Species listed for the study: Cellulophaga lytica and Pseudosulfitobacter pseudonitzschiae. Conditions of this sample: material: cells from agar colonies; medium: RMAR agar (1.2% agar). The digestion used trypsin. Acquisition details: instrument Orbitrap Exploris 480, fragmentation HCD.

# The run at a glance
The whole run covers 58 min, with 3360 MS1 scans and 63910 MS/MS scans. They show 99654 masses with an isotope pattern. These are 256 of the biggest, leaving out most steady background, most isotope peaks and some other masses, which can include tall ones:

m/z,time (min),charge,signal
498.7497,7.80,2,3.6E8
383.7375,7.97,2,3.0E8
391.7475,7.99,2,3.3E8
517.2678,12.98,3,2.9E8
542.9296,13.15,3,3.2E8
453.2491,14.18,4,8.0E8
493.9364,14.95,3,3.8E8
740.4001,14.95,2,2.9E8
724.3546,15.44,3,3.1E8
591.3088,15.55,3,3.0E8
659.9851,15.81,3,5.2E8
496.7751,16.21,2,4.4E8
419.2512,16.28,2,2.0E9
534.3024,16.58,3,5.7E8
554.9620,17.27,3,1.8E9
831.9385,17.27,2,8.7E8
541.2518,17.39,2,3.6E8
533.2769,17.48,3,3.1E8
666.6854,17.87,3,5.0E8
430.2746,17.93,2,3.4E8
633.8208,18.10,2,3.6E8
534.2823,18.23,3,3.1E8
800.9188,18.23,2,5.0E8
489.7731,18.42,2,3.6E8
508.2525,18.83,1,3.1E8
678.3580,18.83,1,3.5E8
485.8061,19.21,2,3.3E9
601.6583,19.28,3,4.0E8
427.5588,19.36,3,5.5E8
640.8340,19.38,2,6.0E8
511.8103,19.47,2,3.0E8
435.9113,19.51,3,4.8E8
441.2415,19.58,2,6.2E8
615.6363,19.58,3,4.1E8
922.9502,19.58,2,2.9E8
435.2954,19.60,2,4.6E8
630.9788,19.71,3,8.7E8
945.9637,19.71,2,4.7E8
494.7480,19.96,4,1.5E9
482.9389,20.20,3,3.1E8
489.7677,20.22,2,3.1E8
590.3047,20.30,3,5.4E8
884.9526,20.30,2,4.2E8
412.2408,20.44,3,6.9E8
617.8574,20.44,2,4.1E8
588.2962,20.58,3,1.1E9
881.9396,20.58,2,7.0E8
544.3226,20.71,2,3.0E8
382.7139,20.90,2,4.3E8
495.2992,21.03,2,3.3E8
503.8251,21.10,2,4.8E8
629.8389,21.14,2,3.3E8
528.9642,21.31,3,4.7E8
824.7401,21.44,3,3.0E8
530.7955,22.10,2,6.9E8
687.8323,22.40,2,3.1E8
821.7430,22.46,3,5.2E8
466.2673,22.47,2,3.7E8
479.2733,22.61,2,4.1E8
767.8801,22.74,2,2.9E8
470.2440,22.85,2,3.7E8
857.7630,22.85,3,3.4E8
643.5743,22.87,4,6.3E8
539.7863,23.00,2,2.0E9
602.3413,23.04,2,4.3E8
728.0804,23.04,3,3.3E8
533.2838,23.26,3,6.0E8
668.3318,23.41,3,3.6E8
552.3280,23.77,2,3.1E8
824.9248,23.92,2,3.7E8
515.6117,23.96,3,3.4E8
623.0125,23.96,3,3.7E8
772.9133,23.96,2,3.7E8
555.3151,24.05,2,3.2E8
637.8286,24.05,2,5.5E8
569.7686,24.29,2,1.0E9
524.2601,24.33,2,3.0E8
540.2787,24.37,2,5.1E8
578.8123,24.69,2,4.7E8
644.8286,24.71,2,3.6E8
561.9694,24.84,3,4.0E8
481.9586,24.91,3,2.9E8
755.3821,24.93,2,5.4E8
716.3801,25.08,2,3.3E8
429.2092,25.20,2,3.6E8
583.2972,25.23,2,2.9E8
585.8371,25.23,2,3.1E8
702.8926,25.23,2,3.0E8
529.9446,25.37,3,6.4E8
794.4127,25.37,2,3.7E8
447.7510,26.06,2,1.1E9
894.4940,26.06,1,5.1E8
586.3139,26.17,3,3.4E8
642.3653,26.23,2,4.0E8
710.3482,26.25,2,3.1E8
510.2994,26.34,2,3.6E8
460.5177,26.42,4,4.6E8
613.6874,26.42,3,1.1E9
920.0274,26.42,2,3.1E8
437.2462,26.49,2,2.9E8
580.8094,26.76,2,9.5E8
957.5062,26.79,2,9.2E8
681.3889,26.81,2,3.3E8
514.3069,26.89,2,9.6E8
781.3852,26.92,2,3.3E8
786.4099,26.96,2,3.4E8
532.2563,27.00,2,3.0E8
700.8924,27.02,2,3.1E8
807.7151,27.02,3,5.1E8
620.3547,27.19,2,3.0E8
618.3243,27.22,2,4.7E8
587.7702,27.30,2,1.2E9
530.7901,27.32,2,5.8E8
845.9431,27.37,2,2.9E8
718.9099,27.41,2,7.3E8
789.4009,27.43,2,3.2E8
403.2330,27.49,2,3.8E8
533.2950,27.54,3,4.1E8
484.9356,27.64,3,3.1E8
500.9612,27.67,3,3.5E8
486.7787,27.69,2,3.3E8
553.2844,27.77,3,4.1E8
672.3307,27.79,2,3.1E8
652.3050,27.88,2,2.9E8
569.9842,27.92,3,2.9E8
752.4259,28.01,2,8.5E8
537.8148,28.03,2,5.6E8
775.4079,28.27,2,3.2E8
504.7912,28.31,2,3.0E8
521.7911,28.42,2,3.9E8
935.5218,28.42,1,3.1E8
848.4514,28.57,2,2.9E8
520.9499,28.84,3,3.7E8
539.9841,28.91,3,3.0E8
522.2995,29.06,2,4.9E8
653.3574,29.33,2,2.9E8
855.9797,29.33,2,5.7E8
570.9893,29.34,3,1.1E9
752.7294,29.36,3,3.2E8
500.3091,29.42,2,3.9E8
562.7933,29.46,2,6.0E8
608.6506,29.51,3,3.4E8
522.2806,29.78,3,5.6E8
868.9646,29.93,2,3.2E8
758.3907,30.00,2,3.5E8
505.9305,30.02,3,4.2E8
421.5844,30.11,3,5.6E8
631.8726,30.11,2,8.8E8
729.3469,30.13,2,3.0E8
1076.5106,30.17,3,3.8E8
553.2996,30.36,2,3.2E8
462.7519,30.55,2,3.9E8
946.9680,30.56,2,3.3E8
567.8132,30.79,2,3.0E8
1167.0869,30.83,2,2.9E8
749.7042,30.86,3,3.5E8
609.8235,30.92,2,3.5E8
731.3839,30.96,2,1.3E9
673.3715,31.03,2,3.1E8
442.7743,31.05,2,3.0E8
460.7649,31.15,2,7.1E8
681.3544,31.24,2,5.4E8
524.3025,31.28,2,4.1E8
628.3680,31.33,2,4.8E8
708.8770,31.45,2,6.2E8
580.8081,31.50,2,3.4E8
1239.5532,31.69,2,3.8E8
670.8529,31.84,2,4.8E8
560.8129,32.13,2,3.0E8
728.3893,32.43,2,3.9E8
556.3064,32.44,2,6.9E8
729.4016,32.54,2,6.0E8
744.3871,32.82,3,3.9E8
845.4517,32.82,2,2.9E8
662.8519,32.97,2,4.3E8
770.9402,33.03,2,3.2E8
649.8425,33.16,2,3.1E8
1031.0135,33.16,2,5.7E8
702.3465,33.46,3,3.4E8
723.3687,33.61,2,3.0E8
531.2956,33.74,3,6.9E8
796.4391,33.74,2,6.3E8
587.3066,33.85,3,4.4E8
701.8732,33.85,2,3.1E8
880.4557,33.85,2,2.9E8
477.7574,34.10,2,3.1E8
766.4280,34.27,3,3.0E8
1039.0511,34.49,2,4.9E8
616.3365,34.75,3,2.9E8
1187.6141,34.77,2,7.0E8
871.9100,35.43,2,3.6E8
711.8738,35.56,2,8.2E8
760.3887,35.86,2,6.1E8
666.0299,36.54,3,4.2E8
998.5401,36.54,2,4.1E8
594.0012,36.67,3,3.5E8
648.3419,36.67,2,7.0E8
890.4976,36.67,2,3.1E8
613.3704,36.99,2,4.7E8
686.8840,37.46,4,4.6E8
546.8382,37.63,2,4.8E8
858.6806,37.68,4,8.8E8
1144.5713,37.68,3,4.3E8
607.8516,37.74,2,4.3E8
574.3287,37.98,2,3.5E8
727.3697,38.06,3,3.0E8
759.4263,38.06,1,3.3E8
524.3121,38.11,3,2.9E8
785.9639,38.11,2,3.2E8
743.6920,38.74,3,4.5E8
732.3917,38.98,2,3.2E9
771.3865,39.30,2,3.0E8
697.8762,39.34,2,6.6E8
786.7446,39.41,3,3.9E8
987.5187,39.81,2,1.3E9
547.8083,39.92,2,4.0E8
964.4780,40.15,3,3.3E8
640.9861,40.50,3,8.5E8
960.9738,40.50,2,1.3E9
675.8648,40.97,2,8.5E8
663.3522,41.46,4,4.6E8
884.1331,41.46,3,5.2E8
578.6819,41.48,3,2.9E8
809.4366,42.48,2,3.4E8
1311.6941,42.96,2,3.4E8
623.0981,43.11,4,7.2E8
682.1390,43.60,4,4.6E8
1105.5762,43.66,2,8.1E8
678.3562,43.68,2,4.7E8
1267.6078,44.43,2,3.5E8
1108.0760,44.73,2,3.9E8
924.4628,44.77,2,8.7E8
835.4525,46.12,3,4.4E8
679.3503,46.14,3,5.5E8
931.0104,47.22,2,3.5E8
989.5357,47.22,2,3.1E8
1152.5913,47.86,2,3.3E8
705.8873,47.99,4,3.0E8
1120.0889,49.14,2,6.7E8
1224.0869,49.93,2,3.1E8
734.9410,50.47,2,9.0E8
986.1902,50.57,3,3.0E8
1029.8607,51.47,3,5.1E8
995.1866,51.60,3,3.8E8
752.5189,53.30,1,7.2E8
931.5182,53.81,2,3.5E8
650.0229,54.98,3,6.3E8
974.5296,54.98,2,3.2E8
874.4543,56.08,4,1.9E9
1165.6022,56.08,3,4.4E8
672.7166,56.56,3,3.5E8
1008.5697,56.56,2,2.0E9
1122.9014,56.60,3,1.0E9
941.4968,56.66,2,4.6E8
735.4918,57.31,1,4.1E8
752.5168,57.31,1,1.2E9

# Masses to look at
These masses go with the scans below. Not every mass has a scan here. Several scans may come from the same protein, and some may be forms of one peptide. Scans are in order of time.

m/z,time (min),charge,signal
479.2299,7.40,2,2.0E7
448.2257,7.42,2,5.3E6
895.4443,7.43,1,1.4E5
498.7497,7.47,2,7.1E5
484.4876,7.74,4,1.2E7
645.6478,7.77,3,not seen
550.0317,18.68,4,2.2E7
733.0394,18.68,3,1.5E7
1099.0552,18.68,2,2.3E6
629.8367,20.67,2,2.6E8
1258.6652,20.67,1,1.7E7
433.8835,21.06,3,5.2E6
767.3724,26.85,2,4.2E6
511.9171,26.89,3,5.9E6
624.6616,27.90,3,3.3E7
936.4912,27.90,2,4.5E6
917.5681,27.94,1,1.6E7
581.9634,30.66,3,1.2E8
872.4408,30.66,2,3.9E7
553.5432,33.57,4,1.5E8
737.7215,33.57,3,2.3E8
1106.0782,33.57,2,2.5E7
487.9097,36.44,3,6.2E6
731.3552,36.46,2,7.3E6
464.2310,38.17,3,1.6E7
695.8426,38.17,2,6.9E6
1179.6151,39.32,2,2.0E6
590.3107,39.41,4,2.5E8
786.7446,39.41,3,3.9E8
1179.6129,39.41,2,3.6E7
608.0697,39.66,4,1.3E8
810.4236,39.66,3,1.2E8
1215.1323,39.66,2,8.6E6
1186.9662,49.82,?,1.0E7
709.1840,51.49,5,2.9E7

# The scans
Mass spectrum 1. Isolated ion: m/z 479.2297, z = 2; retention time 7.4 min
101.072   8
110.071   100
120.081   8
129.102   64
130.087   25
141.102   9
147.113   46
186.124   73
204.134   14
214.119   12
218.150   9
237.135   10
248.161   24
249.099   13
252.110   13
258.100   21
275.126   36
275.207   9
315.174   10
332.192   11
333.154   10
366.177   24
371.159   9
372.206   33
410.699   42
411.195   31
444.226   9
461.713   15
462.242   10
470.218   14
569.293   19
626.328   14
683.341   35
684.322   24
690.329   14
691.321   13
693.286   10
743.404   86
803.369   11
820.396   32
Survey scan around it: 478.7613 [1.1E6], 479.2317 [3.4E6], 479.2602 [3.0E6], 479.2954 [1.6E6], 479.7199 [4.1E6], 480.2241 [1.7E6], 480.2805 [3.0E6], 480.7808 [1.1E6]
Marked peaks:
110.071: imm. H
129.102: y1-H2O
130.087: y1-NH3
147.113: y1
248.161: y2
252.110: HN internal
275.126: b2
371.159: b3-H2O
410.699: y7++
569.293: y5
683.341: y6
803.369: y7-NH3
820.396: y7
Sequence: HHNGYTTK, confident

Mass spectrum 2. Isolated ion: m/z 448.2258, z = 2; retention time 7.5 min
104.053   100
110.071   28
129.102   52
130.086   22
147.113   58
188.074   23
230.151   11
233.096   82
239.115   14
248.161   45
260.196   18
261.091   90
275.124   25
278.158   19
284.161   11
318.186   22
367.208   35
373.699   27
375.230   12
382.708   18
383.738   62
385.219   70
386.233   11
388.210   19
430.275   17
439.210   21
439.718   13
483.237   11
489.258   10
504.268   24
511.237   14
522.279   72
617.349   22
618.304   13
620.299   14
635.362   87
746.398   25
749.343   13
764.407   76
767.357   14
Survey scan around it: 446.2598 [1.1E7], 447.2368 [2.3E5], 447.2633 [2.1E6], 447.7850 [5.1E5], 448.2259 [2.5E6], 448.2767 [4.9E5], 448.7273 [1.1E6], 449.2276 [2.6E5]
Marked peaks:
104.053: imm. M
110.071: imm. H
129.102: y1-H2O
130.086: y1-NH3
147.113: y1
230.151: y2-H2O
233.096: a2
239.115: HT internal
248.161: y2
261.091: b2
275.124: HH internal
318.186: y5++
367.208: y3-H2O
373.699: y6-H2O++
382.708: y6++
385.219: y3
388.210: IHH internal
439.718: precursor-NH3++
483.237: a4
489.258: IHHT internal
504.268: y4-H2O
511.237: b4
522.279: y4
617.349: y5-H2O
635.362: y5
746.398: y6-H2O
749.343: b6
764.407: y6
Sequence: MEIHHTK, confident

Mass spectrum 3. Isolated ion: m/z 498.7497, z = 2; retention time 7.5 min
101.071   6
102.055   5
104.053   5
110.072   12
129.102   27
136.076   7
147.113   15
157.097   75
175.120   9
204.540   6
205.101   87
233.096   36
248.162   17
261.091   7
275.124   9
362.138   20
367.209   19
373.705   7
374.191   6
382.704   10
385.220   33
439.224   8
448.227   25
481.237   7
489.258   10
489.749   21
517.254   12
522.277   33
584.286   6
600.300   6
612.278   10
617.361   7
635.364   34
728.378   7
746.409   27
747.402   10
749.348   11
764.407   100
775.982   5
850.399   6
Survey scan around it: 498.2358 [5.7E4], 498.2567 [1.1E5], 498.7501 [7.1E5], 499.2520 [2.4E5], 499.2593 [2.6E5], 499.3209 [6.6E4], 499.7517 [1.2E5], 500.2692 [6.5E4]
Relative to scan 2, this peptide measures about 101.05 Da heavier. The peaks in common include that scan's y1, y2, y3, y4, y5, y6 and y6++. Moved by the same mass: scan 2's b2 to 362.138 (b3 here), b4 to 612.278 (b5 here), b6 to 850.399 (b7 here).
Marked peaks:
102.055: imm. E
104.053: imm. M
110.072: imm. H
129.102: y1-H2O
147.113: y1
205.101: a2
233.096: b2
248.162: y2
261.091: ME internal
275.124: HH internal
362.138: b3
367.209: y3-H2O
373.705: y6-H2O++
374.191: y6-NH3++
382.704: y6++
385.220: y3
439.224: y7-H2O++
448.227: y7++
489.258: IHHT internal
489.749: precursor-H2O++
517.254: EIHH internal
522.277: y4
584.286: a5
612.278: b5
617.361: y5-H2O
635.364: y5
749.348: b6
764.407: y6
850.399: b7
Sequence: TMEIHHTK, confident

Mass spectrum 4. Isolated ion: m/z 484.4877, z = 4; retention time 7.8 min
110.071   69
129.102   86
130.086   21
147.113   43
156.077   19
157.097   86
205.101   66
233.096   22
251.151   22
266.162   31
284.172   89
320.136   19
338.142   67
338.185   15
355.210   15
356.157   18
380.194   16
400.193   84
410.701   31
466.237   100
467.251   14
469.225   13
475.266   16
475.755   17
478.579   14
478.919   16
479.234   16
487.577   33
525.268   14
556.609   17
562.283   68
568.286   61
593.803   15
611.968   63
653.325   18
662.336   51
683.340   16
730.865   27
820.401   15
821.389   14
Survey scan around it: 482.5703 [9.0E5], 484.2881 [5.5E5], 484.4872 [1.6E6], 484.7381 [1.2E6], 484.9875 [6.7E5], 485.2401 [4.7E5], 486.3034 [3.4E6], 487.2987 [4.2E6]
Against scan 1, the neutral mass is about 977.48 Da heavier. Shared peaks include that scan's y1, y6, y7 and y7++.
Marked peaks:
110.071: imm. H
129.102: y1-H2O
130.086: y1-NH3
147.113: y1
205.101: a2
233.096: b2
251.151: IH internal
266.162: KH internal
380.194: EIH internal
410.701: y7++
479.234: y8++
487.577: y12+++
525.268: y13+++
568.286: y14+++
593.803: y10++
611.968: y15+++
653.325: y11-H2O++
662.336: y11++
683.340: y6
730.865: y12++
820.401: y7
Sequence: TMEIHHTKHHNGYTTK, confident

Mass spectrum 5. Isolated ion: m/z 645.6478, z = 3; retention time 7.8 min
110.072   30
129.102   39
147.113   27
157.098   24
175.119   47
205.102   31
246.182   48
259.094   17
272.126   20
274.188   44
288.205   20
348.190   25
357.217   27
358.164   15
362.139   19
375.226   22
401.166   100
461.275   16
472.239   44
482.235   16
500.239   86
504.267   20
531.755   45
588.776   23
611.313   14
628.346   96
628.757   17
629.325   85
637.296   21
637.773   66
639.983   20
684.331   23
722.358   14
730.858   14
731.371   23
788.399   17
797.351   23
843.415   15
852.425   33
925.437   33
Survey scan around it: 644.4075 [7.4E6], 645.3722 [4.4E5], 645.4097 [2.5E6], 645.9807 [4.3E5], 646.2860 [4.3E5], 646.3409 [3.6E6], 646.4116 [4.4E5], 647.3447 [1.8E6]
Marked peaks:
110.072: imm. H
129.102: y1-H2O
147.113: y1
205.102: a2
362.139: b3
639.983: precursor-NH3+++
722.358: y12-NH3++
730.858: y12++
843.415: y14-NH3++
Sequence: TMEIHHTKHHNGYTTK, possible

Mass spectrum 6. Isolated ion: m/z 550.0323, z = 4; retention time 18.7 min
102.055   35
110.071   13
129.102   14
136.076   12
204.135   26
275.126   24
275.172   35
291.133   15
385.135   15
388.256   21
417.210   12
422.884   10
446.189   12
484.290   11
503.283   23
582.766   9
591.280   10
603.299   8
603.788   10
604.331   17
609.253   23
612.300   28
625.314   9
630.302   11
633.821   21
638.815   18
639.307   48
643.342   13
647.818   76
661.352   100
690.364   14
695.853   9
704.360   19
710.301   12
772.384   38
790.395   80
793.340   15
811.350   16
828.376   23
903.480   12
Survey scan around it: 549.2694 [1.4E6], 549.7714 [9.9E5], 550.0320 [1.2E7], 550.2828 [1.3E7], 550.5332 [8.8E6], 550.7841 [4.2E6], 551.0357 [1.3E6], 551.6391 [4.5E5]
Marked peaks:
102.055: imm. E
110.071: imm. H
129.102: y1-H2O
136.076: imm. Y
204.135: y2
275.126: b2
275.172: y3
388.256: y4
446.189: b4
503.283: y5
603.299: b11-H2O++
603.788: b11-NH3++
604.331: y6
609.253: b5
612.300: b11++
638.815: b12-H2O++
639.307: b12-NH3++
643.342: y7-H2O
647.818: b12++
661.352: y7
695.853: b13-NH3++
704.360: b13++
710.301: b6
772.384: y8-H2O
790.395: y8
793.340: b7-H2O
811.350: b7
903.480: y9
Sequence: HHNGYTTKLNGAIEGTDLAGK, confident

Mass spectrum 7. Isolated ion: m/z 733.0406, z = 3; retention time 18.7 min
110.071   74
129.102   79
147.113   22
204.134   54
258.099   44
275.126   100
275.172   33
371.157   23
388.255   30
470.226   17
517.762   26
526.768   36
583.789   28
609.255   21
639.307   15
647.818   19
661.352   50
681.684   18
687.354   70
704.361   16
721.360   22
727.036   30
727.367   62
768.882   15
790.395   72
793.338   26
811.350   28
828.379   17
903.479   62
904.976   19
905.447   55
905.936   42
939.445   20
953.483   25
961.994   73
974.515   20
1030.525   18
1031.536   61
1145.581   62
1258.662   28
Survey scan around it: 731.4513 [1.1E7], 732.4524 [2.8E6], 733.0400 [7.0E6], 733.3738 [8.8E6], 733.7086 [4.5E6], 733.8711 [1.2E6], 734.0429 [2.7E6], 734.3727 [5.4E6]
The same neutral mass as scan 6, at another charge and at about the same time. The peaks in common include that scan's b12++, b13++, y2, y3, y4, y7, y8 and y9.
Marked peaks:
110.071: imm. H
129.102: y1-H2O
147.113: y1
204.134: y2
275.126: b2
275.172: y3
371.157: b3-H2O
388.255: y4
470.226: b8++
517.762: b9-H2O++
526.768: b9++
583.789: b10++
609.255: b5
639.307: b12-NH3++
647.818: b12++
661.352: y7
687.354: y20+++
704.361: b13++
727.036: precursor-H2O+++
727.367: precursor-NH3+++
768.882: b14++
790.395: y8
793.338: b7-H2O
811.350: b7
903.479: y9
904.976: y18++
939.445: b8
953.483: y19-NH3++
961.994: y19++
974.515: y10
1030.525: y20++
1031.536: y11
1145.581: y12
1258.662: y13
Sequence: HHNGYTTKLNGAIEGTDLAGK, confident

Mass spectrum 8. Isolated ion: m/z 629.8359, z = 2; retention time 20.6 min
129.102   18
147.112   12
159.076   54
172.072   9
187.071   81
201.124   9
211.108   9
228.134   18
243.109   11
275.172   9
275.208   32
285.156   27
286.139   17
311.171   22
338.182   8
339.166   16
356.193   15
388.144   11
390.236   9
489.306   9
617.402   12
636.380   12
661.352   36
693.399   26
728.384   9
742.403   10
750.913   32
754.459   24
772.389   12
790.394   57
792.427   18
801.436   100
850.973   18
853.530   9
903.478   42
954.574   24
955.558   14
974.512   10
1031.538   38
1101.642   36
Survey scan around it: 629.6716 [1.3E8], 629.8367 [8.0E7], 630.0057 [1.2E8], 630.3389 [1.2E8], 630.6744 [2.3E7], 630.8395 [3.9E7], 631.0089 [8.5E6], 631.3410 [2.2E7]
Relative to scan 7, this peptide measures about 938.44 Da lighter. The peaks in common include that scan's y1, y3, y7, y8, y9, y10 and y11.
Marked peaks:
129.102: y1-H2O
147.112: y1
211.108: b2-NH3
228.134: b2
243.109: NGA internal
275.172: y3
285.156: b3
338.182: b4-H2O
339.166: b4-NH3
356.193: b4
661.352: y7
772.389: y8-H2O
790.394: y8
903.478: y9
974.512: y10
1031.538: y11
Sequence: LNGAIEGTDLAGK, confident

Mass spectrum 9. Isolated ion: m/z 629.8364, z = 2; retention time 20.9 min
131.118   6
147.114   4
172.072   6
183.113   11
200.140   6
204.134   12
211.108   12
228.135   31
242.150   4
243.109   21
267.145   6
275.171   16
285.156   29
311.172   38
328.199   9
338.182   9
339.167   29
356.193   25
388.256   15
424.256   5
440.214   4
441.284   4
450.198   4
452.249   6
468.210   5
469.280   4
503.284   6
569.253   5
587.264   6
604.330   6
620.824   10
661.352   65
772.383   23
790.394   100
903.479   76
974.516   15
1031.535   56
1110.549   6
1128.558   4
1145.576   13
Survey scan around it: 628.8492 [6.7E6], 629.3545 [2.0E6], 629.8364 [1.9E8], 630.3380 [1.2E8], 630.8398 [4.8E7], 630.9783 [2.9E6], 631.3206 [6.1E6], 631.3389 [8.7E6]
Same precursor as scan 8 and at about the same time. Shared peaks include scan 8's b4, y1, y3, y7, y8, y9, y10 and y11.
Marked peaks:
147.114: y1
172.072: NG internal
200.140: a2
204.134: y2
211.108: b2-NH3
228.135: b2
242.150: GAI internal
243.109: NGA internal
267.145: b3-H2O
275.171: y3
285.156: b3
328.199: a4
338.182: b4-H2O
339.167: b4-NH3
356.193: b4
388.256: y4
441.284: a5
469.280: b5
503.284: y5
604.330: y6
661.352: y7
772.383: y8-H2O
790.394: y8
903.479: y9
974.516: y10
1031.535: y11
1128.558: y12-NH3
1145.576: y12
Sequence: LNGAIEGTDLAGK, confident

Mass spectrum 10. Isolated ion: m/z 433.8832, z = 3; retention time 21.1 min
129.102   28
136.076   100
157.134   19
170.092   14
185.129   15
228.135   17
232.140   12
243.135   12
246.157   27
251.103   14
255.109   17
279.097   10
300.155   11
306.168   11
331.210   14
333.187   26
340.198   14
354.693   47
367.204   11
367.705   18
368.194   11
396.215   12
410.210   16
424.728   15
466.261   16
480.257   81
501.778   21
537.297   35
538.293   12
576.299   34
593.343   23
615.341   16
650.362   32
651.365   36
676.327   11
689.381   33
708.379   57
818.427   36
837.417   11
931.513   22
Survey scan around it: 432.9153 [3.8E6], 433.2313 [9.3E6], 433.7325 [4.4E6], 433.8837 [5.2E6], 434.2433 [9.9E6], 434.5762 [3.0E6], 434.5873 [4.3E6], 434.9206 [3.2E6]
Marked peaks:
136.076: imm. Y
246.157: y2
251.103: a2
279.097: b2
300.155: DAL internal
306.168: y5++
354.693: y6++
410.210: y7-H2O++
708.379: y6
837.417: y7
Sequence: YDALEPHIDAR, confident

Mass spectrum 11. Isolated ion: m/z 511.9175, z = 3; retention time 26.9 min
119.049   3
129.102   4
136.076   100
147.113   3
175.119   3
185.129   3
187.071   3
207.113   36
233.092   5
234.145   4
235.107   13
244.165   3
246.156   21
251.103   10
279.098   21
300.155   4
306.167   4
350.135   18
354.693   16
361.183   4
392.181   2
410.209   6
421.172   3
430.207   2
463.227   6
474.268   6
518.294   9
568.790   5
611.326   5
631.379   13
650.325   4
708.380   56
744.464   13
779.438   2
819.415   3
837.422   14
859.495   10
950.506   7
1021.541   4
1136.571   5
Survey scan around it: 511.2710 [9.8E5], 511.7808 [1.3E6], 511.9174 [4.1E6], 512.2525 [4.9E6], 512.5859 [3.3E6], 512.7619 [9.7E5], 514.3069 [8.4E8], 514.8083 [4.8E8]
Compared with scan 10, the neutral mass is about 234.10 Da heavier. Shared peaks include scan 10's y2, y5++, y6, y6++ and y7.
Marked peaks:
136.076: imm. Y
175.119: y1
185.129: AL internal
187.071: DA internal
207.113: a2
235.107: b2
246.156: y2
251.103: YD-CO internal
279.098: YD internal
300.155: DAL internal
306.167: y5++
350.135: AYD internal
354.693: y6++
361.183: y3
410.209: y7-H2O++
421.172: AYDA internal
463.227: PHID internal
474.268: y4
568.790: y10++
611.326: y5
650.325: y11++
708.380: y6
819.415: y7-H2O
837.422: y7
950.506: y8
1021.541: y9
1136.571: y10
Sequence: YAYDALEPHIDAR, confident

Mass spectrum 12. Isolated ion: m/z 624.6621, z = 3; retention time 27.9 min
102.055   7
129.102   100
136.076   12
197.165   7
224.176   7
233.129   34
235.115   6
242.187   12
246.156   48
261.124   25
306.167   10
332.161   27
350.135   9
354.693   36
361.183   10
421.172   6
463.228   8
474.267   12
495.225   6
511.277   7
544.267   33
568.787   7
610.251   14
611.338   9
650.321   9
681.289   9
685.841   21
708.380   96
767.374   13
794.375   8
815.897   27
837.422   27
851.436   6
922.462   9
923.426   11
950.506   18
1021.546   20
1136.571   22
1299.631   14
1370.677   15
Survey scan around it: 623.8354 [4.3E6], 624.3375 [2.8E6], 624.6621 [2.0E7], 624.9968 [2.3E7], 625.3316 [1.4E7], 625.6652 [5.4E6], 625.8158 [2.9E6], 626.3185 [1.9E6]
Compared with scan 11, this peptide measures about 338.23 Da heavier. The peaks in common include that scan's y6, y6++, y7, y8, y9, y10, y10++ and y11++.
Marked peaks:
102.055: imm. E
136.076: imm. Y
224.176: b2-H2O
233.129: PY-CO internal
242.187: b2
246.156: y2
261.124: PY internal
306.167: y5++
332.161: PYA internal
350.135: AYD internal
354.693: y6++
361.183: y3
421.172: AYDA internal
463.228: PHID internal
474.267: y4
495.225: PYAY internal
511.277: y9++
544.267: y14+++
568.787: y10++
610.251: PYAYD internal
650.321: y11++
681.289: PYAYDA internal
685.841: y12++
708.380: y6
767.374: y13++
815.897: y14++
837.422: y7
851.436: b7
922.462: b8
950.506: y8
1021.546: y9
1136.571: y10
1299.631: y11
1370.677: y12
Sequence: KLPYAYDALEPHIDAR, confident

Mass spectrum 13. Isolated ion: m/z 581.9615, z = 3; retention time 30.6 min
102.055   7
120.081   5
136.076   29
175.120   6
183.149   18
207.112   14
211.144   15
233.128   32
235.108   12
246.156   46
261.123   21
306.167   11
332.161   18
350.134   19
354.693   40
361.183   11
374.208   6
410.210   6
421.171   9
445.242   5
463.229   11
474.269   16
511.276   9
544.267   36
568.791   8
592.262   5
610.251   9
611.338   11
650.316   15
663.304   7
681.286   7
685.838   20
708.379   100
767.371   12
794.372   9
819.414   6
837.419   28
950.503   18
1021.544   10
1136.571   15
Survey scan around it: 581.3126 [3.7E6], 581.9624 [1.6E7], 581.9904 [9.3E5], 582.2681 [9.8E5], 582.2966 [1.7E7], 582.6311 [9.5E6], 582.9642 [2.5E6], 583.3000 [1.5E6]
Compared with scan 12, the neutral mass is about 128.10 Da lighter. Shared peaks include scan 12's y9, y9++, y10, y10++, y11++, y12++, y13++ and y14+++. Moved by the same mass: that scan's b8 to 794.372 (b7 here).
Marked peaks:
102.055: imm. E
136.076: imm. Y
175.120: y1
183.149: a2
207.112: YA-CO internal
211.144: b2
233.128: PY-CO internal
235.108: YA internal
246.156: y2
261.123: PY internal
306.167: y5++
332.161: PYA internal
350.134: AYD internal
354.693: y6++
361.183: y3
374.208: b3
410.210: y7-H2O++
421.171: AYDA internal
445.242: b4
463.229: PHID internal
474.269: y4
511.276: y9++
544.267: y14+++
568.791: y10++
610.251: PYAYD internal
650.316: y11++
681.286: PYAYDA internal
685.838: y12++
708.379: y6
767.371: y13++
794.372: b7
819.414: y7-H2O
837.419: y7
950.503: y8
1021.544: y9
1136.571: y10
Sequence: LPYAYDALEPHIDAR, confident

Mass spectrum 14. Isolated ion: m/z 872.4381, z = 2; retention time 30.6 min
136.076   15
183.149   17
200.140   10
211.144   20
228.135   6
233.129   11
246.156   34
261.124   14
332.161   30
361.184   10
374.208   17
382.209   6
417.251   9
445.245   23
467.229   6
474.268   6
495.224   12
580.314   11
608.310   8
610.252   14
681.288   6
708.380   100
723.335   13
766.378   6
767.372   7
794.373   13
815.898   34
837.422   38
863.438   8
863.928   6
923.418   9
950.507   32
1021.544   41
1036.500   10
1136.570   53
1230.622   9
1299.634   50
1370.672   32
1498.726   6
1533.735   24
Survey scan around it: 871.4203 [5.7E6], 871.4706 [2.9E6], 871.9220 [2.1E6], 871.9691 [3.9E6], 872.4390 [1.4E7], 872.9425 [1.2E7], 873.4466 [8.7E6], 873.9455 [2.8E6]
The same neutral mass as scan 13, in a different charge state and at about the same time. The peaks in common include that scan's y3, y4, y6, y7, y8, y9, y10 and y13++.
Marked peaks:
136.076: imm. Y
183.149: a2
211.144: b2
233.129: PY-CO internal
246.156: y2
261.124: PY internal
332.161: PYA internal
361.184: y3
374.208: b3
417.251: a4
445.245: b4
474.268: y4
495.224: PYAY internal
580.314: a5
608.310: b5
610.252: PYAYD internal
681.288: PYAYDA internal
708.380: y6
723.335: b6
766.378: a7
767.372: y13++
794.373: b7
815.898: y14++
837.422: y7
863.438: precursor-H2O++
863.928: precursor-NH3++
950.507: y8
1021.544: y9
1036.500: b9
1136.570: y10
1299.634: y11
1370.672: y12
1498.726: b13
1533.735: y13
Sequence: LPYAYDALEPHIDAR, confident

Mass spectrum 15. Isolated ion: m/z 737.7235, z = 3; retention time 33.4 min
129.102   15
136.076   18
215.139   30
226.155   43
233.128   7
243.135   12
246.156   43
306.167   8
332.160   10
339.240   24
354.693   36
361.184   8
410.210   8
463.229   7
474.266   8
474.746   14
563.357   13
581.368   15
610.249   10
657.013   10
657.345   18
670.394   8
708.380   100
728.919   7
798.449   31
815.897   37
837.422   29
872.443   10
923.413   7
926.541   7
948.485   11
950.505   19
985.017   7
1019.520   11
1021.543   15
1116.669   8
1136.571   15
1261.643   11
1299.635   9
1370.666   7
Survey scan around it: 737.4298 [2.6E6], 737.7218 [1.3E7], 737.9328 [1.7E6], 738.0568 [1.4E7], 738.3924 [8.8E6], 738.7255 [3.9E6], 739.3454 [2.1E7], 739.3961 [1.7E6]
Against scan 12, this peptide measures about 339.18 Da heavier. The peaks in common include that scan's y6++, y7, y8, y9, y10, y11, y12 and y14++. Moved by the same mass: scan 12's b2 to 581.368 (b5 here), b8 to 1261.643 (b11 here).
Marked peaks:
136.076: imm. Y
215.139: a2
226.155: PK internal
243.135: b2
246.156: y2
306.167: y5++
332.160: PYA internal
339.240: LPK internal
354.693: y6++
361.184: y3
410.210: y7-H2O++
463.229: PHID internal
474.266: y4
563.357: b5-H2O
581.368: b5
610.249: PYAYD internal
657.013: y17+++
657.345: y17+++ M+1
670.394: PKLPYA internal
708.380: y6
815.897: y14++
837.422: y7
872.443: y15++
950.505: y8
985.017: y17++
1021.543: y9
1136.571: y10
1261.643: b11
1299.635: y11
1370.666: y12
Sequence: ELPKLPYAYDALEPHIDAR, confident

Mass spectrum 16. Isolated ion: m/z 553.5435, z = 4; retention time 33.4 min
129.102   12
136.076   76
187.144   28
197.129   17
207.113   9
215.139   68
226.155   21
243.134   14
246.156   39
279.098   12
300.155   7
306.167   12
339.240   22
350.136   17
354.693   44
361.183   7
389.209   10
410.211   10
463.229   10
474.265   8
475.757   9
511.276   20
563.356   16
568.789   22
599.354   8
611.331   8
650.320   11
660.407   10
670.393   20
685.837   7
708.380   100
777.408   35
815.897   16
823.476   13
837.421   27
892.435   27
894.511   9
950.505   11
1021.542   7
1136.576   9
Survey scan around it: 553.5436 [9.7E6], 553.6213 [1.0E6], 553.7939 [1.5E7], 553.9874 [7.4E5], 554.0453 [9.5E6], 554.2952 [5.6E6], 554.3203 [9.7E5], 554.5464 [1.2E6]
The same neutral mass as scan 15, at another charge and at about the same time. Shared peaks include scan 15's y5++, y6, y6++, y7, y8, y9, y10 and y14++.
Marked peaks:
136.076: imm. Y
215.139: a2
226.155: PK internal
243.134: b2
246.156: y2
279.098: YD internal
300.155: DAL internal
306.167: y5++
339.240: LPK internal
350.136: AYD internal
354.693: y6++
361.183: y3
410.211: y7-H2O++
463.229: PHID internal
474.265: y4
475.757: y8++
511.276: y9++
563.356: b5-H2O
568.789: y10++
599.354: PKLPY internal
611.331: y5
650.320: y11++
660.407: b6-H2O
670.393: PKLPYA internal
685.837: y12++
708.380: y6
815.897: y14++
823.476: b7-H2O
837.421: y7
894.511: b8-H2O
950.505: y8
1021.542: y9
1136.576: y10
Sequence: ELPKLPYAYDALEPHIDAR, confident

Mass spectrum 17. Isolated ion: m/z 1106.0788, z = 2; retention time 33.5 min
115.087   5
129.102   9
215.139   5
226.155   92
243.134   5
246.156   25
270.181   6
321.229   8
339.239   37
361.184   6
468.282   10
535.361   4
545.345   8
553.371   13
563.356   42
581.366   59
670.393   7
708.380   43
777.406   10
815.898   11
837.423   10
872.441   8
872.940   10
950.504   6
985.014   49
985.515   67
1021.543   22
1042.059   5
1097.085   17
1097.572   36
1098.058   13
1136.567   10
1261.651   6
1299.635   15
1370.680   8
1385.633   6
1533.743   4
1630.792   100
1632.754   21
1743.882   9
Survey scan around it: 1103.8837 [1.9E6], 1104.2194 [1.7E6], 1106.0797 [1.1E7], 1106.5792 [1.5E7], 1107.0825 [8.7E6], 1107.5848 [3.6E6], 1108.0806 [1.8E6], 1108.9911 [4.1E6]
Same neutral mass as scan 16, at another charge and at about the same time. Recurring here: scan 16's y2, y3, y6, y7, y8, y9, y10 and y14++.
Marked peaks:
215.139: a2
226.155: PK internal
243.134: b2
246.156: y2
339.239: LPK internal
361.184: y3
468.282: b4
553.371: a5
563.356: b5-H2O
581.366: b5
670.393: PKLPYA internal
708.380: y6
815.898: y14++
837.423: y7
872.441: y15++
872.940: y15++ M+1
950.504: y8
985.014: y17++
985.515: y17++ M+1
1021.543: y9
1097.572: precursor-NH3++
1136.567: y10
1261.651: b11
1299.635: y11
1370.680: y12
1533.743: y13
1630.792: y14
1743.882: y15
Sequence: ELPKLPYAYDALEPHIDAR, confident

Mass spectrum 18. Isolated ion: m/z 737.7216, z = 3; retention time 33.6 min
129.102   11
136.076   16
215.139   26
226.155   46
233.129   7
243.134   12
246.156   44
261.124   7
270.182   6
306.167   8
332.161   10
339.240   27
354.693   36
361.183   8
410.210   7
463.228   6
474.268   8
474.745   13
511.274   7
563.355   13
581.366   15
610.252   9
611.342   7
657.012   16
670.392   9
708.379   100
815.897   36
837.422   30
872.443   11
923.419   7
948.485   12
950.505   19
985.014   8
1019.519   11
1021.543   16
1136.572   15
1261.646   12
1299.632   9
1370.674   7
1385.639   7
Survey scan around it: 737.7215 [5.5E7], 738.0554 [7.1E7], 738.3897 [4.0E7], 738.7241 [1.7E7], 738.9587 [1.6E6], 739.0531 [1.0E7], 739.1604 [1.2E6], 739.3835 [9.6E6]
Same neutral mass as scan 17, at another charge and at about the same time. The peaks in common include that scan's y8, y9, y10, y11, y12, y14++, y15++ and y17++.
Marked peaks:
136.076: imm. Y
215.139: a2
226.155: PK internal
233.129: PY-CO internal
243.134: b2
246.156: y2
261.124: PY internal
306.167: y5++
332.161: PYA internal
339.240: LPK internal
354.693: y6++
361.183: y3
410.210: y7-H2O++
463.228: PHID internal
474.268: y4
511.274: y9++
563.355: b5-H2O
581.366: b5
610.252: PYAYD internal
657.012: y17+++
670.392: PKLPYA internal
708.379: y6
815.897: y14++
837.422: y7
872.443: y15++
950.505: y8
985.014: y17++
1021.543: y9
1136.572: y10
1261.646: b11
1299.632: y11
1370.674: y12
Sequence: ELPKLPYAYDALEPHIDAR, confident

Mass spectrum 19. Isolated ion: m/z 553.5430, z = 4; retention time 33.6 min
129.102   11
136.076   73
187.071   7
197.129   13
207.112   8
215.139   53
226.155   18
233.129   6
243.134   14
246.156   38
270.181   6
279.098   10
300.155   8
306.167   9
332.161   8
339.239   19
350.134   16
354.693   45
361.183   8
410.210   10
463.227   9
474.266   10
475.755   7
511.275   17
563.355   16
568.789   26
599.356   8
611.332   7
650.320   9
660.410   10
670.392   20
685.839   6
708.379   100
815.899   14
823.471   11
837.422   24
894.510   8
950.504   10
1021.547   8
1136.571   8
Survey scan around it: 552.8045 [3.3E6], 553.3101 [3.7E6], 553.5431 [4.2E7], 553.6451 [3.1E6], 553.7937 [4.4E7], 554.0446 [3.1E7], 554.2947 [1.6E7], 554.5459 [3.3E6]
Same neutral mass as scan 18, in a different charge state and at about the same time. Shared peaks include that scan's y6, y6++, y7, y8, y9, y9++, y10 and y14++.
Marked peaks:
136.076: imm. Y
187.071: DA internal
215.139: a2
226.155: PK internal
243.134: b2
246.156: y2
279.098: YD internal
300.155: DAL internal
306.167: y5++
332.161: PYA internal
339.239: LPK internal
350.134: AYD internal
354.693: y6++
361.183: y3
410.210: y7-H2O++
463.227: PHID internal
474.266: y4
475.755: y8++
511.275: y9++
563.355: b5-H2O
568.789: y10++
599.356: PKLPY internal
611.332: y5
650.320: y11++
660.410: b6-H2O
670.392: PKLPYA internal
685.839: y12++
708.379: y6
815.899: y14++
823.471: b7-H2O
837.422: y7
894.510: b8-H2O
950.504: y8
1021.547: y9
1136.571: y10
Sequence: ELPKLPYAYDALEPHIDAR, confident

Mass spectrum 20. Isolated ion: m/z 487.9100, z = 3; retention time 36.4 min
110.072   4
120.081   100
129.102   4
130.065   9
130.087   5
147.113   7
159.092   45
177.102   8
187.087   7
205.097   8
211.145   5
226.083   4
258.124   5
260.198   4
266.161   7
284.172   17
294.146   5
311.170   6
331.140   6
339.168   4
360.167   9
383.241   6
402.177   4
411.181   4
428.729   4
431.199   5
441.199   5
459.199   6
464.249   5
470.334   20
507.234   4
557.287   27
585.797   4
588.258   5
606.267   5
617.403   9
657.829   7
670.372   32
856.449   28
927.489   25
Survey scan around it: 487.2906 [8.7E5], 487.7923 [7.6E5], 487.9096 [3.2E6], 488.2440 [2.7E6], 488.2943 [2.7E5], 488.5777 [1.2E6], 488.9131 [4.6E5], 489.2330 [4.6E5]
Marked peaks:
110.072: imm. H
120.081: imm. F
129.102: y1-H2O
130.087: y1-NH3
147.113: y1
159.092: imm. W
177.102: a2
187.087: b2-H2O
205.097: b2
258.124: WA internal
266.161: y2-H2O
284.172: y2
331.140: b4-H2O
383.241: y3
402.177: SGWA internal
411.181: C[+71.0371]VH internal
428.729: y6++
464.249: y7++
557.287: y4
585.797: y9++
588.258: b6-H2O
606.267: b6
657.829: y11++
670.372: y5
856.449: y6
927.489: y7
Sequence: FGSGWAWLC[+71.0371]VHK, probable

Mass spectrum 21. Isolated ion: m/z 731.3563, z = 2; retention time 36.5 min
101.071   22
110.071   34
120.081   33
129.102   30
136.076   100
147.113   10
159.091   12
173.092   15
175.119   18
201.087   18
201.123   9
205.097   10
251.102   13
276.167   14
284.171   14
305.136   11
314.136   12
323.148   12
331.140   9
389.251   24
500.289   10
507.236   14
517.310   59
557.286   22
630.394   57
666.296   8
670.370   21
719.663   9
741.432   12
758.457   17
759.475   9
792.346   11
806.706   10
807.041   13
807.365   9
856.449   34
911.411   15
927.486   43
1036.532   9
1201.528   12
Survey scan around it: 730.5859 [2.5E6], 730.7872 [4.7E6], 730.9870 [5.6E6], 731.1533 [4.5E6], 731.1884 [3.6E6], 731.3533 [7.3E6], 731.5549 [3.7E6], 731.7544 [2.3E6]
The same neutral mass as scan 20, in a different charge state and at about the same time. Recurring here: that scan's b2, y1, y2, y4, y5, y6 and y7.
Marked peaks:
110.071: imm. H
120.081: imm. F
129.102: y1-H2O
147.113: y1
159.091: imm. W
205.097: b2
284.171: y2
331.140: b4-H2O
557.286: y4
670.370: y5
792.346: b7
856.449: y6
927.486: y7
Sequence: FGSGWAWLC[+71.0371]VHK, probable

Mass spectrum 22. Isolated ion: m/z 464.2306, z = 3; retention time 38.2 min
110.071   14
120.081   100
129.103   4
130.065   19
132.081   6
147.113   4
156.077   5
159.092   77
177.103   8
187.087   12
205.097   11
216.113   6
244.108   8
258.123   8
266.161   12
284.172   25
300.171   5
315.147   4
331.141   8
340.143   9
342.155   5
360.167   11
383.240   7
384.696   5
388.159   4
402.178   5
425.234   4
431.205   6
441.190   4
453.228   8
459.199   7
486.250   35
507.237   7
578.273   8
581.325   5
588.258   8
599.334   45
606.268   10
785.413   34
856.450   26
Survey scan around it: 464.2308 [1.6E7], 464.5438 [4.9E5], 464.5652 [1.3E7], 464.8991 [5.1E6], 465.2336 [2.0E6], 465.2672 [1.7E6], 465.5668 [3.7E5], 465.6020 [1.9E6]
Relative to scan 21, the neutral mass is about 71.03 Da lighter. Shared peaks include scan 21's b2, y1 and y2. Moved by the same mass: that scan's y4 to 486.250, y5 to 599.334, y6 to 785.413, y7 to 856.450.
Marked peaks:
110.071: imm. H
120.081: imm. F
129.103: y1-H2O
147.113: y1
159.092: imm. W
177.103: a2
187.087: b2-H2O
205.097: b2
216.113: GW-CO internal
244.108: GW internal
258.123: WA internal
266.161: y2-H2O
284.172: y2
300.171: y5++
315.147: GWA internal
331.141: b4-H2O
340.143: CVH internal
383.240: y3
384.696: y6-NH3++
388.159: GSGW internal
402.178: SGWA internal
453.228: LCVH internal
486.250: y4
578.273: a6
588.258: b6-H2O
599.334: y5
606.268: b6
785.413: y6
856.450: y7
Sequence: FGSGWAWLCVHK, probable

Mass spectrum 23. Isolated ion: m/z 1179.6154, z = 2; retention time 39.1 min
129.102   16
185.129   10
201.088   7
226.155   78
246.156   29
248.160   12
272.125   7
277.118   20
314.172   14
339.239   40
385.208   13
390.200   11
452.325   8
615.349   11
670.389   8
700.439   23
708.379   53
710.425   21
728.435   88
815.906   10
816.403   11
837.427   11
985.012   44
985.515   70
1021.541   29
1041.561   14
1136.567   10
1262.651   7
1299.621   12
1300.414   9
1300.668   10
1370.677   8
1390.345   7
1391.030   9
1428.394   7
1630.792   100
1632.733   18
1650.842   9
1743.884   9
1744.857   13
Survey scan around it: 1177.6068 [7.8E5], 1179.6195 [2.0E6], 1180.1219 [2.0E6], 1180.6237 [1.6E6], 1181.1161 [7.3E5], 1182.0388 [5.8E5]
Relative to scan 15, the neutral mass is about 147.07 Da heavier. The peaks in common include that scan's y6, y7, y9, y10, y11, y12, y14++ and y17++. Shifted by that mass: that scan's b2 to 390.200 (b3 here), b5 to 728.435 (b6 here).
Marked peaks:
185.129: AL internal
226.155: PK internal
246.156: y2
277.118: b2
314.172: ALE internal
339.239: LPK internal
390.200: b3
452.325: LPKL internal
615.349: b5
670.389: PKLPYA internal
700.439: a6
708.379: y6
710.425: b6-H2O
728.435: b6
815.906: y14++
816.403: y14++ M+1
837.427: y7
985.012: y17++
985.515: y17++ M+1
1021.541: y9
1041.561: y18++
1136.567: y10
1299.621: y11
1370.677: y12
1630.792: y14
1650.842: b14
1743.884: y15
Sequence: FELPKLPYAYDALEPHIDAR, confident

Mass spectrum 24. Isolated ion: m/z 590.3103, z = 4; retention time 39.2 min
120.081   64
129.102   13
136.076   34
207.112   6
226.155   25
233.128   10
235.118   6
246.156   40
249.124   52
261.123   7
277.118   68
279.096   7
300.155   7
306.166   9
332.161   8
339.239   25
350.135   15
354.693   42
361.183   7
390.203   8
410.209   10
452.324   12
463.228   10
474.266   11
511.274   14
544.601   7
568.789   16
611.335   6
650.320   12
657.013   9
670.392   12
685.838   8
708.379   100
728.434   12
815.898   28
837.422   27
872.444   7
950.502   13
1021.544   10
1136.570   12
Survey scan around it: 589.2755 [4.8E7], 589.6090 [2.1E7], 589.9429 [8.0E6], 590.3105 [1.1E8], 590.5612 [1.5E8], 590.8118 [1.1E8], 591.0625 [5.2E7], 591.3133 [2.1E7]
Same neutral mass as scan 23, in a different charge state and at about the same time. The peaks in common include scan 23's b3, b6, y2, y6, y7, y9, y10 and y14++.
Marked peaks:
120.081: imm. F
136.076: imm. Y
226.155: PK internal
233.128: PY-CO internal
235.118: PH internal
246.156: y2
249.124: a2
261.123: PY internal
277.118: b2
279.096: YD internal
300.155: DAL internal
306.166: y5++
332.161: PYA internal
339.239: LPK internal
350.135: AYD internal
354.693: y6++
361.183: y3
390.203: b3
410.209: y7-H2O++
452.324: LPKL internal
463.228: PHID internal
474.266: y4
511.274: y9++
568.789: y10++
650.320: y11++
657.013: y17+++
670.392: PKLPYA internal
685.838: y12++
708.379: y6
728.434: b6
815.898: y14++
837.422: y7
872.444: y15++
950.502: y8
1021.544: y9
1136.570: y10
Sequence: FELPKLPYAYDALEPHIDAR, confident

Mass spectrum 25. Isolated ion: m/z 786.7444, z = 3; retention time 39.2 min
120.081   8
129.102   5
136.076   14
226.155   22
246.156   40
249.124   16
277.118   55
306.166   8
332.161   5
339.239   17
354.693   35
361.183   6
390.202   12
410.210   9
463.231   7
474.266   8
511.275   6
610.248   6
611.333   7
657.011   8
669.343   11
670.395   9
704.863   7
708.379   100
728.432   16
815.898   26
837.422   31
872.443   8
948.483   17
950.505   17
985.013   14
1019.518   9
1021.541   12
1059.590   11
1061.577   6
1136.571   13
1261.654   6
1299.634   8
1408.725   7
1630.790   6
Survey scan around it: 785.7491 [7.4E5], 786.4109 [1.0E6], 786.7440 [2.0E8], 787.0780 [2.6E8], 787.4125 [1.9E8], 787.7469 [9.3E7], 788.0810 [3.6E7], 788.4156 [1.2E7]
The same neutral mass as scan 24, at another charge and at about the same time. Shared peaks include that scan's y7, y8, y9, y9++, y10, y14++, y15++ and y17+++.
Marked peaks:
120.081: imm. F
136.076: imm. Y
226.155: PK internal
246.156: y2
249.124: a2
277.118: b2
306.166: y5++
332.161: PYA internal
339.239: LPK internal
354.693: y6++
361.183: y3
390.202: b3
410.210: y7-H2O++
463.231: PHID internal
474.266: y4
511.275: y9++
610.248: PYAYD internal
657.011: y17+++
669.343: b11++
670.395: PKLPYA internal
704.863: b12++
708.379: y6
728.432: b6
815.898: y14++
837.422: y7
872.443: y15++
950.505: y8
985.013: y17++
1021.541: y9
1059.590: b9
1136.571: y10
1299.634: y11
1408.725: b12
1630.790: y14
Sequence: FELPKLPYAYDALEPHIDAR, confident

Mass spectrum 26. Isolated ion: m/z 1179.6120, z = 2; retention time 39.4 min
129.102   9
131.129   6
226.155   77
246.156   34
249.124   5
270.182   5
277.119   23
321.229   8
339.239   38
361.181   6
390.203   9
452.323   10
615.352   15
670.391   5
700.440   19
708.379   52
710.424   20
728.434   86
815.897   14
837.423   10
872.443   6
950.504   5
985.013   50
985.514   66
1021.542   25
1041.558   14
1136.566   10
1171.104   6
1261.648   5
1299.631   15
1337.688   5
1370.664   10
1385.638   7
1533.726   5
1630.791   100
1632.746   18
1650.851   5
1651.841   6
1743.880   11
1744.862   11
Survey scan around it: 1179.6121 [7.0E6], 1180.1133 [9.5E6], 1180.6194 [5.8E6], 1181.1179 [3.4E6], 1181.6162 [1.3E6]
The same neutral mass as scan 25, at another charge and at about the same time. Recurring here: that scan's y8, y9, y10, y11, y14, y14++, y15++ and y17++.
Marked peaks:
226.155: PK internal
246.156: y2
249.124: a2
277.119: b2
339.239: LPK internal
361.181: y3
390.203: b3
452.323: LPKL internal
615.352: b5
670.391: PKLPYA internal
700.440: a6
708.379: y6
710.424: b6-H2O
728.434: b6
815.897: y14++
837.423: y7
872.443: y15++
950.504: y8
985.013: y17++
985.514: y17++ M+1
1021.542: y9
1041.558: y18++
1136.566: y10
1171.104: precursor-NH3++
1299.631: y11
1337.688: b11
1370.664: y12
1533.726: y13
1630.791: y14
1650.851: b14
1651.841: b14 M+1
1743.880: y15
Sequence: FELPKLPYAYDALEPHIDAR, confident

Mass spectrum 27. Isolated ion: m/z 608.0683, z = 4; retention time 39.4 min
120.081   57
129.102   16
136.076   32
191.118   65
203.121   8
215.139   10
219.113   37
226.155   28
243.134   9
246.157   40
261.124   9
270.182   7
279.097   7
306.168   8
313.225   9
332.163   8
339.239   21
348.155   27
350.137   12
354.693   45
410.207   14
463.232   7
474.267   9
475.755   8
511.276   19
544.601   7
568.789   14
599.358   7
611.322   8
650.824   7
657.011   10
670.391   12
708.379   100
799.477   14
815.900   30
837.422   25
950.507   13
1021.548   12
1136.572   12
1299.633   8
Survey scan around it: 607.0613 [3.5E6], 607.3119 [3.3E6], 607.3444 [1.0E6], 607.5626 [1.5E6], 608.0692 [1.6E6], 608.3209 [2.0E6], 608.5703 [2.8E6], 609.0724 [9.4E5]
Against scan 23, this peptide measures about 71.03 Da heavier. Recurring here: that scan's y2, y6, y7, y9, y10, y11 and y14++. Shifted by that mass: scan 23's b2 to 348.155 (b3 here), b6 to 799.477 (b7 here).
Marked peaks:
120.081: imm. F
136.076: imm. Y
191.118: a2
215.139: EL-CO internal
219.113: b2
226.155: PK internal
243.134: EL internal
246.157: y2
261.124: PY internal
279.097: YD internal
306.168: y5++
332.163: PYA internal
339.239: LPK internal
348.155: b3
350.137: AYD internal
354.693: y6++
410.207: y7-H2O++
463.232: PHID internal
474.267: y4
475.755: y8++
511.276: y9++
568.789: y10++
599.358: PKLPY internal
611.322: y5
657.011: y17+++
670.391: PKLPYA internal
708.379: y6
799.477: b7
815.900: y14++
837.422: y7
950.507: y8
1021.548: y9
1136.572: y10
1299.633: y11
Sequence: AFELPKLPYAYDALEPHIDAR, confident

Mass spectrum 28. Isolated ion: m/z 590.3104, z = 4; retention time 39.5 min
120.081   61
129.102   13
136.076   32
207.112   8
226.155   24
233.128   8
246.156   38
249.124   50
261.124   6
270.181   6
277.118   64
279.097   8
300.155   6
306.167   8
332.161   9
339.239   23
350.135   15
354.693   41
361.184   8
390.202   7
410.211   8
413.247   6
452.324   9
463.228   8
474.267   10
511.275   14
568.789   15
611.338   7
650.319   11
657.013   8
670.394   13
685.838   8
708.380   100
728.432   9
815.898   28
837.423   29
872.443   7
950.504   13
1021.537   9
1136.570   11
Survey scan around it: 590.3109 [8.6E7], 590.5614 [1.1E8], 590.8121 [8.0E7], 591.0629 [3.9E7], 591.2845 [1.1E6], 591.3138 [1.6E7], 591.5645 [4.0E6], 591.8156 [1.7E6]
Same precursor as scan 24 and at about the same time. The peaks in common include scan 24's y9++, y10, y10++, y11++, y12++, y14++, y15++ and y17+++.
Marked peaks:
120.081: imm. F
136.076: imm. Y
226.155: PK internal
233.128: PY-CO internal
246.156: y2
249.124: a2
261.124: PY internal
277.118: b2
279.097: YD internal
300.155: DAL internal
306.167: y5++
332.161: PYA internal
339.239: LPK internal
350.135: AYD internal
354.693: y6++
361.184: y3
390.202: b3
410.211: y7-H2O++
413.247: b7++
452.324: LPKL internal
463.228: PHID internal
474.267: y4
511.275: y9++
568.789: y10++
650.319: y11++
657.013: y17+++
670.394: PKLPYA internal
685.838: y12++
708.380: y6
728.432: b6
815.898: y14++
837.423: y7
872.443: y15++
950.504: y8
1021.537: y9
1136.570: y10
Sequence: FELPKLPYAYDALEPHIDAR, confident

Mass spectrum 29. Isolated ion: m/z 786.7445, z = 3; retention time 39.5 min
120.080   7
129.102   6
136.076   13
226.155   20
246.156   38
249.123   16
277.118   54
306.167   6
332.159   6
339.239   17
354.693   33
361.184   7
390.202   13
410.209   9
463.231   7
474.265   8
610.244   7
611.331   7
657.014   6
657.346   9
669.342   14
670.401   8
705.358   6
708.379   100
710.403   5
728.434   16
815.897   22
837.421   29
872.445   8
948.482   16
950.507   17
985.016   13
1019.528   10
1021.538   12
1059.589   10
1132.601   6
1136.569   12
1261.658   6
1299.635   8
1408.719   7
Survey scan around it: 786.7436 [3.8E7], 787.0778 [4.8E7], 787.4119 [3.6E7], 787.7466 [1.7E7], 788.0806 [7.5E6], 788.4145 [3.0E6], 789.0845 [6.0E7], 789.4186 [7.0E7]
The same precursor as scan 25 and at about the same time. The peaks in common include scan 25's y8, y9, y10, y11, y14++, y15++, y17++ and y17+++.
Marked peaks:
120.080: imm. F
136.076: imm. Y
226.155: PK internal
246.156: y2
249.123: a2
277.118: b2
306.167: y5++
332.159: PYA internal
339.239: LPK internal
354.693: y6++
361.184: y3
390.202: b3
410.209: y7-H2O++
463.231: PHID internal
474.265: y4
611.331: y5
657.014: y17+++
657.346: y17+++ M+1
669.342: b11++
708.379: y6
728.434: b6
815.897: y14++
837.421: y7
872.445: y15++
950.507: y8
985.016: y17++
1021.538: y9
1059.589: b9
1136.569: y10
1299.635: y11
1408.719: b12
Sequence: FELPKLPYAYDALEPHIDAR, confident

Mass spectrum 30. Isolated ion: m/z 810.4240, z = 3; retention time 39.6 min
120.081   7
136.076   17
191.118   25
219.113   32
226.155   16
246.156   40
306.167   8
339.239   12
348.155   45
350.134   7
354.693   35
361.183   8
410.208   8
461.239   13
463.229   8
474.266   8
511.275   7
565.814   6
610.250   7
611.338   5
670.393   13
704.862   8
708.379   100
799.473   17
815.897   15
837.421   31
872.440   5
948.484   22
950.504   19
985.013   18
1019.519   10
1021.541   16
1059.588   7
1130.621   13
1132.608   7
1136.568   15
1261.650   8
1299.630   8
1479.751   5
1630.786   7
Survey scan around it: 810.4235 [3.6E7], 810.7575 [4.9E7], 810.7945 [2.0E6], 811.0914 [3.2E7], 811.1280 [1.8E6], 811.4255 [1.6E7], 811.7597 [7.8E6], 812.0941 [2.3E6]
The same neutral mass as scan 27, in a different charge state and at about the same time. Shared peaks include scan 27's y6++, y7, y8, y9, y9++, y10, y11 and y14++.
Marked peaks:
120.081: imm. F
136.076: imm. Y
191.118: a2
219.113: b2
226.155: PK internal
246.156: y2
306.167: y5++
339.239: LPK internal
348.155: b3
350.134: AYD internal
354.693: y6++
361.183: y3
410.208: y7-H2O++
461.239: b4
463.229: PHID internal
474.266: y4
511.275: y9++
565.814: b10++
610.250: PYAYD internal
670.393: PKLPYA internal
704.862: b12++
708.379: y6
799.473: b7
815.897: y14++
837.421: y7
872.440: y15++
950.504: y8
985.013: y17++
1021.541: y9
1059.588: b9
1130.621: b10
1136.568: y10
1299.630: y11
1479.751: b13
1630.786: y14
Sequence: AFELPKLPYAYDALEPHIDAR, confident

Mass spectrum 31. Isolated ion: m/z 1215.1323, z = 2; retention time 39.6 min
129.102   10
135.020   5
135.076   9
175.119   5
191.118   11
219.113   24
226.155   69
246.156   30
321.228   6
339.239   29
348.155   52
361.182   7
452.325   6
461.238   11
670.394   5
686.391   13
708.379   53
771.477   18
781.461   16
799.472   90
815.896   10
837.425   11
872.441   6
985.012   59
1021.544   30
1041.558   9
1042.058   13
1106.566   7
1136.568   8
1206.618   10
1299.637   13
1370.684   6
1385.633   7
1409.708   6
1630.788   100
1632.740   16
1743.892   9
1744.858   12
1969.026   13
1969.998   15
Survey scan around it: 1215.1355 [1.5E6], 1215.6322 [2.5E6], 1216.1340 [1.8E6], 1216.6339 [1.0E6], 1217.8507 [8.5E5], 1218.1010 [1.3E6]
The same neutral mass as scan 30, at another charge and at about the same time. Shared peaks include scan 30's y7, y9, y10, y11, y14, y14++, y15++ and y17++.
Marked peaks:
175.119: y1
191.118: a2
219.113: b2
226.155: PK internal
246.156: y2
339.239: LPK internal
348.155: b3
361.182: y3
452.325: LPKL internal
461.238: b4
670.394: PKLPYA internal
686.391: b6
708.379: y6
771.477: a7
781.461: b7-H2O
799.472: b7
815.896: y14++
837.425: y7
872.441: y15++
985.012: y17++
1021.544: y9
1041.558: y18++
1042.058: y18++ M+1
1136.568: y10
1206.618: precursor-NH3++
1299.637: y11
1370.684: y12
1630.788: y14
1743.892: y15
1969.026: y17
Sequence: AFELPKLPYAYDALEPHIDAR, confident

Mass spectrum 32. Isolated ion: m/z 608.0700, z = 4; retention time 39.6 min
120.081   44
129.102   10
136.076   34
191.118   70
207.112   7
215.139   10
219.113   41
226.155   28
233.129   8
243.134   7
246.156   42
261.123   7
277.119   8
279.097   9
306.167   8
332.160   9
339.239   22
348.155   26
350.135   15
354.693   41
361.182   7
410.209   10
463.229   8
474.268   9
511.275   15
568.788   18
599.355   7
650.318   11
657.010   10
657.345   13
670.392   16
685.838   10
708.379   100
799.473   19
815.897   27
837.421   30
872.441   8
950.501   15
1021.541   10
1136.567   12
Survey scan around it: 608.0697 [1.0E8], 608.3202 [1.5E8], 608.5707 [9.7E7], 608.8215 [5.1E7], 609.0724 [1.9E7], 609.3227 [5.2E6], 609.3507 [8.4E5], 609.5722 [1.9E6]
The same neutral mass as scan 30, in a different charge state and at about the same time. The peaks in common include that scan's y6++, y7, y8, y9, y9++, y10, y14++ and y15++.
Marked peaks:
120.081: imm. F
136.076: imm. Y
191.118: a2
215.139: EL-CO internal
219.113: b2
226.155: PK internal
233.129: PY-CO internal
243.134: EL internal
246.156: y2
261.123: PY internal
277.119: FE internal
279.097: YD internal
306.167: y5++
332.160: PYA internal
339.239: LPK internal
348.155: b3
350.135: AYD internal
354.693: y6++
361.182: y3
410.209: y7-H2O++
463.229: PHID internal
474.268: y4
511.275: y9++
568.788: y10++
599.355: PKLPY internal
650.318: y11++
657.010: y17+++
657.345: y17+++ M+1
670.392: PKLPYA internal
685.838: y12++
708.379: y6
799.473: b7
815.897: y14++
837.421: y7
872.441: y15++
950.501: y8
1021.541: y9
1136.567: y10
Sequence: AFELPKLPYAYDALEPHIDAR, confident

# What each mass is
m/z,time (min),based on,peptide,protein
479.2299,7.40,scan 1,HHNGYTTK,Superoxide dismutase (F0RGP5)
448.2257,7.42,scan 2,MEIHHTK,Superoxide dismutase (F0RGP5)
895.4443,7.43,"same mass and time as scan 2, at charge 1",MEIHHTK,Superoxide dismutase (F0RGP5)
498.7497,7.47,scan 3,TMEIHHTK,Superoxide dismutase (F0RGP5)
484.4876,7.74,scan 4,TMEIHHTKHHNGYTTK,Superoxide dismutase (F0RGP5)
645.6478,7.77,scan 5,TMEIHHTKHHNGYTTK (uncertain),"Superoxide dismutase (F0RGP5), if the peptide is right"
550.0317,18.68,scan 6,HHNGYTTKLNGAIEGTDLAGK,Superoxide dismutase (F0RGP5)
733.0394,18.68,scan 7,HHNGYTTKLNGAIEGTDLAGK,Superoxide dismutase (F0RGP5)
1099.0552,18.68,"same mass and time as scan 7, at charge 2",HHNGYTTKLNGAIEGTDLAGK,Superoxide dismutase (F0RGP5)
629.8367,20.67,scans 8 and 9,LNGAIEGTDLAGK,Superoxide dismutase (F0RGP5)
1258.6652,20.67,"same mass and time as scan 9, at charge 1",LNGAIEGTDLAGK,Superoxide dismutase (F0RGP5)
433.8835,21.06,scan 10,YDALEPHIDAR,Superoxide dismutase (F0RGP5)
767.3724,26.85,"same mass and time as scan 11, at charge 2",YAYDALEPHIDAR,Superoxide dismutase (F0RGP5)
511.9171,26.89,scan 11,YAYDALEPHIDAR,Superoxide dismutase (F0RGP5)
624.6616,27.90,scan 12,KLPYAYDALEPHIDAR,Superoxide dismutase (F0RGP5)
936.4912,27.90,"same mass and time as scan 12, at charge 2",KLPYAYDALEPHIDAR,Superoxide dismutase (F0RGP5)
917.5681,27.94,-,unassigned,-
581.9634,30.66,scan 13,LPYAYDALEPHIDAR,Superoxide dismutase (F0RGP5)
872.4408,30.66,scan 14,LPYAYDALEPHIDAR,Superoxide dismutase (F0RGP5)
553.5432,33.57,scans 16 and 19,ELPKLPYAYDALEPHIDAR,Superoxide dismutase (F0RGP5)
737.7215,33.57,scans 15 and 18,ELPKLPYAYDALEPHIDAR,Superoxide dismutase (F0RGP5)
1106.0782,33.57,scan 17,ELPKLPYAYDALEPHIDAR,Superoxide dismutase (F0RGP5)
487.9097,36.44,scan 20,FGSGWAWLC[+71.0371]VHK,Superoxide dismutase (F0RGP5)
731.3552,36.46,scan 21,FGSGWAWLC[+71.0371]VHK,Superoxide dismutase (F0RGP5)
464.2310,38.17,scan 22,FGSGWAWLCVHK,Superoxide dismutase (F0RGP5)
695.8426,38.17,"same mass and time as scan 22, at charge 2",FGSGWAWLCVHK,Superoxide dismutase (F0RGP5)
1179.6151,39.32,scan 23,FELPKLPYAYDALEPHIDAR,Superoxide dismutase (F0RGP5)
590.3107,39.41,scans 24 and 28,FELPKLPYAYDALEPHIDAR,Superoxide dismutase (F0RGP5)
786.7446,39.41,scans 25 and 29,FELPKLPYAYDALEPHIDAR,Superoxide dismutase (F0RGP5)
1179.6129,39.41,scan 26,FELPKLPYAYDALEPHIDAR,Superoxide dismutase (F0RGP5)
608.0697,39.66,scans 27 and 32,AFELPKLPYAYDALEPHIDAR,Superoxide dismutase (F0RGP5)
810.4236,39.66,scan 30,AFELPKLPYAYDALEPHIDAR,Superoxide dismutase (F0RGP5)
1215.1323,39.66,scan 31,AFELPKLPYAYDALEPHIDAR,Superoxide dismutase (F0RGP5)
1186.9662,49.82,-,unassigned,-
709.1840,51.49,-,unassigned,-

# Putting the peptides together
- Scans 1, 2, 3, 4, 6, 7, 8, 9, 10, 11, 12, 13, 14, 15, 16, 17, 18, 19, 20, 21, 22, 23, 24, 25, 26, 27, 28, 29, 30, 31 and 32: 14 peptides of Superoxide dismutase (Celly_1246, F0RGP5). These scans cover residues 25-74 and 145-156 of its 225 residues. Scan 5 may belong here too.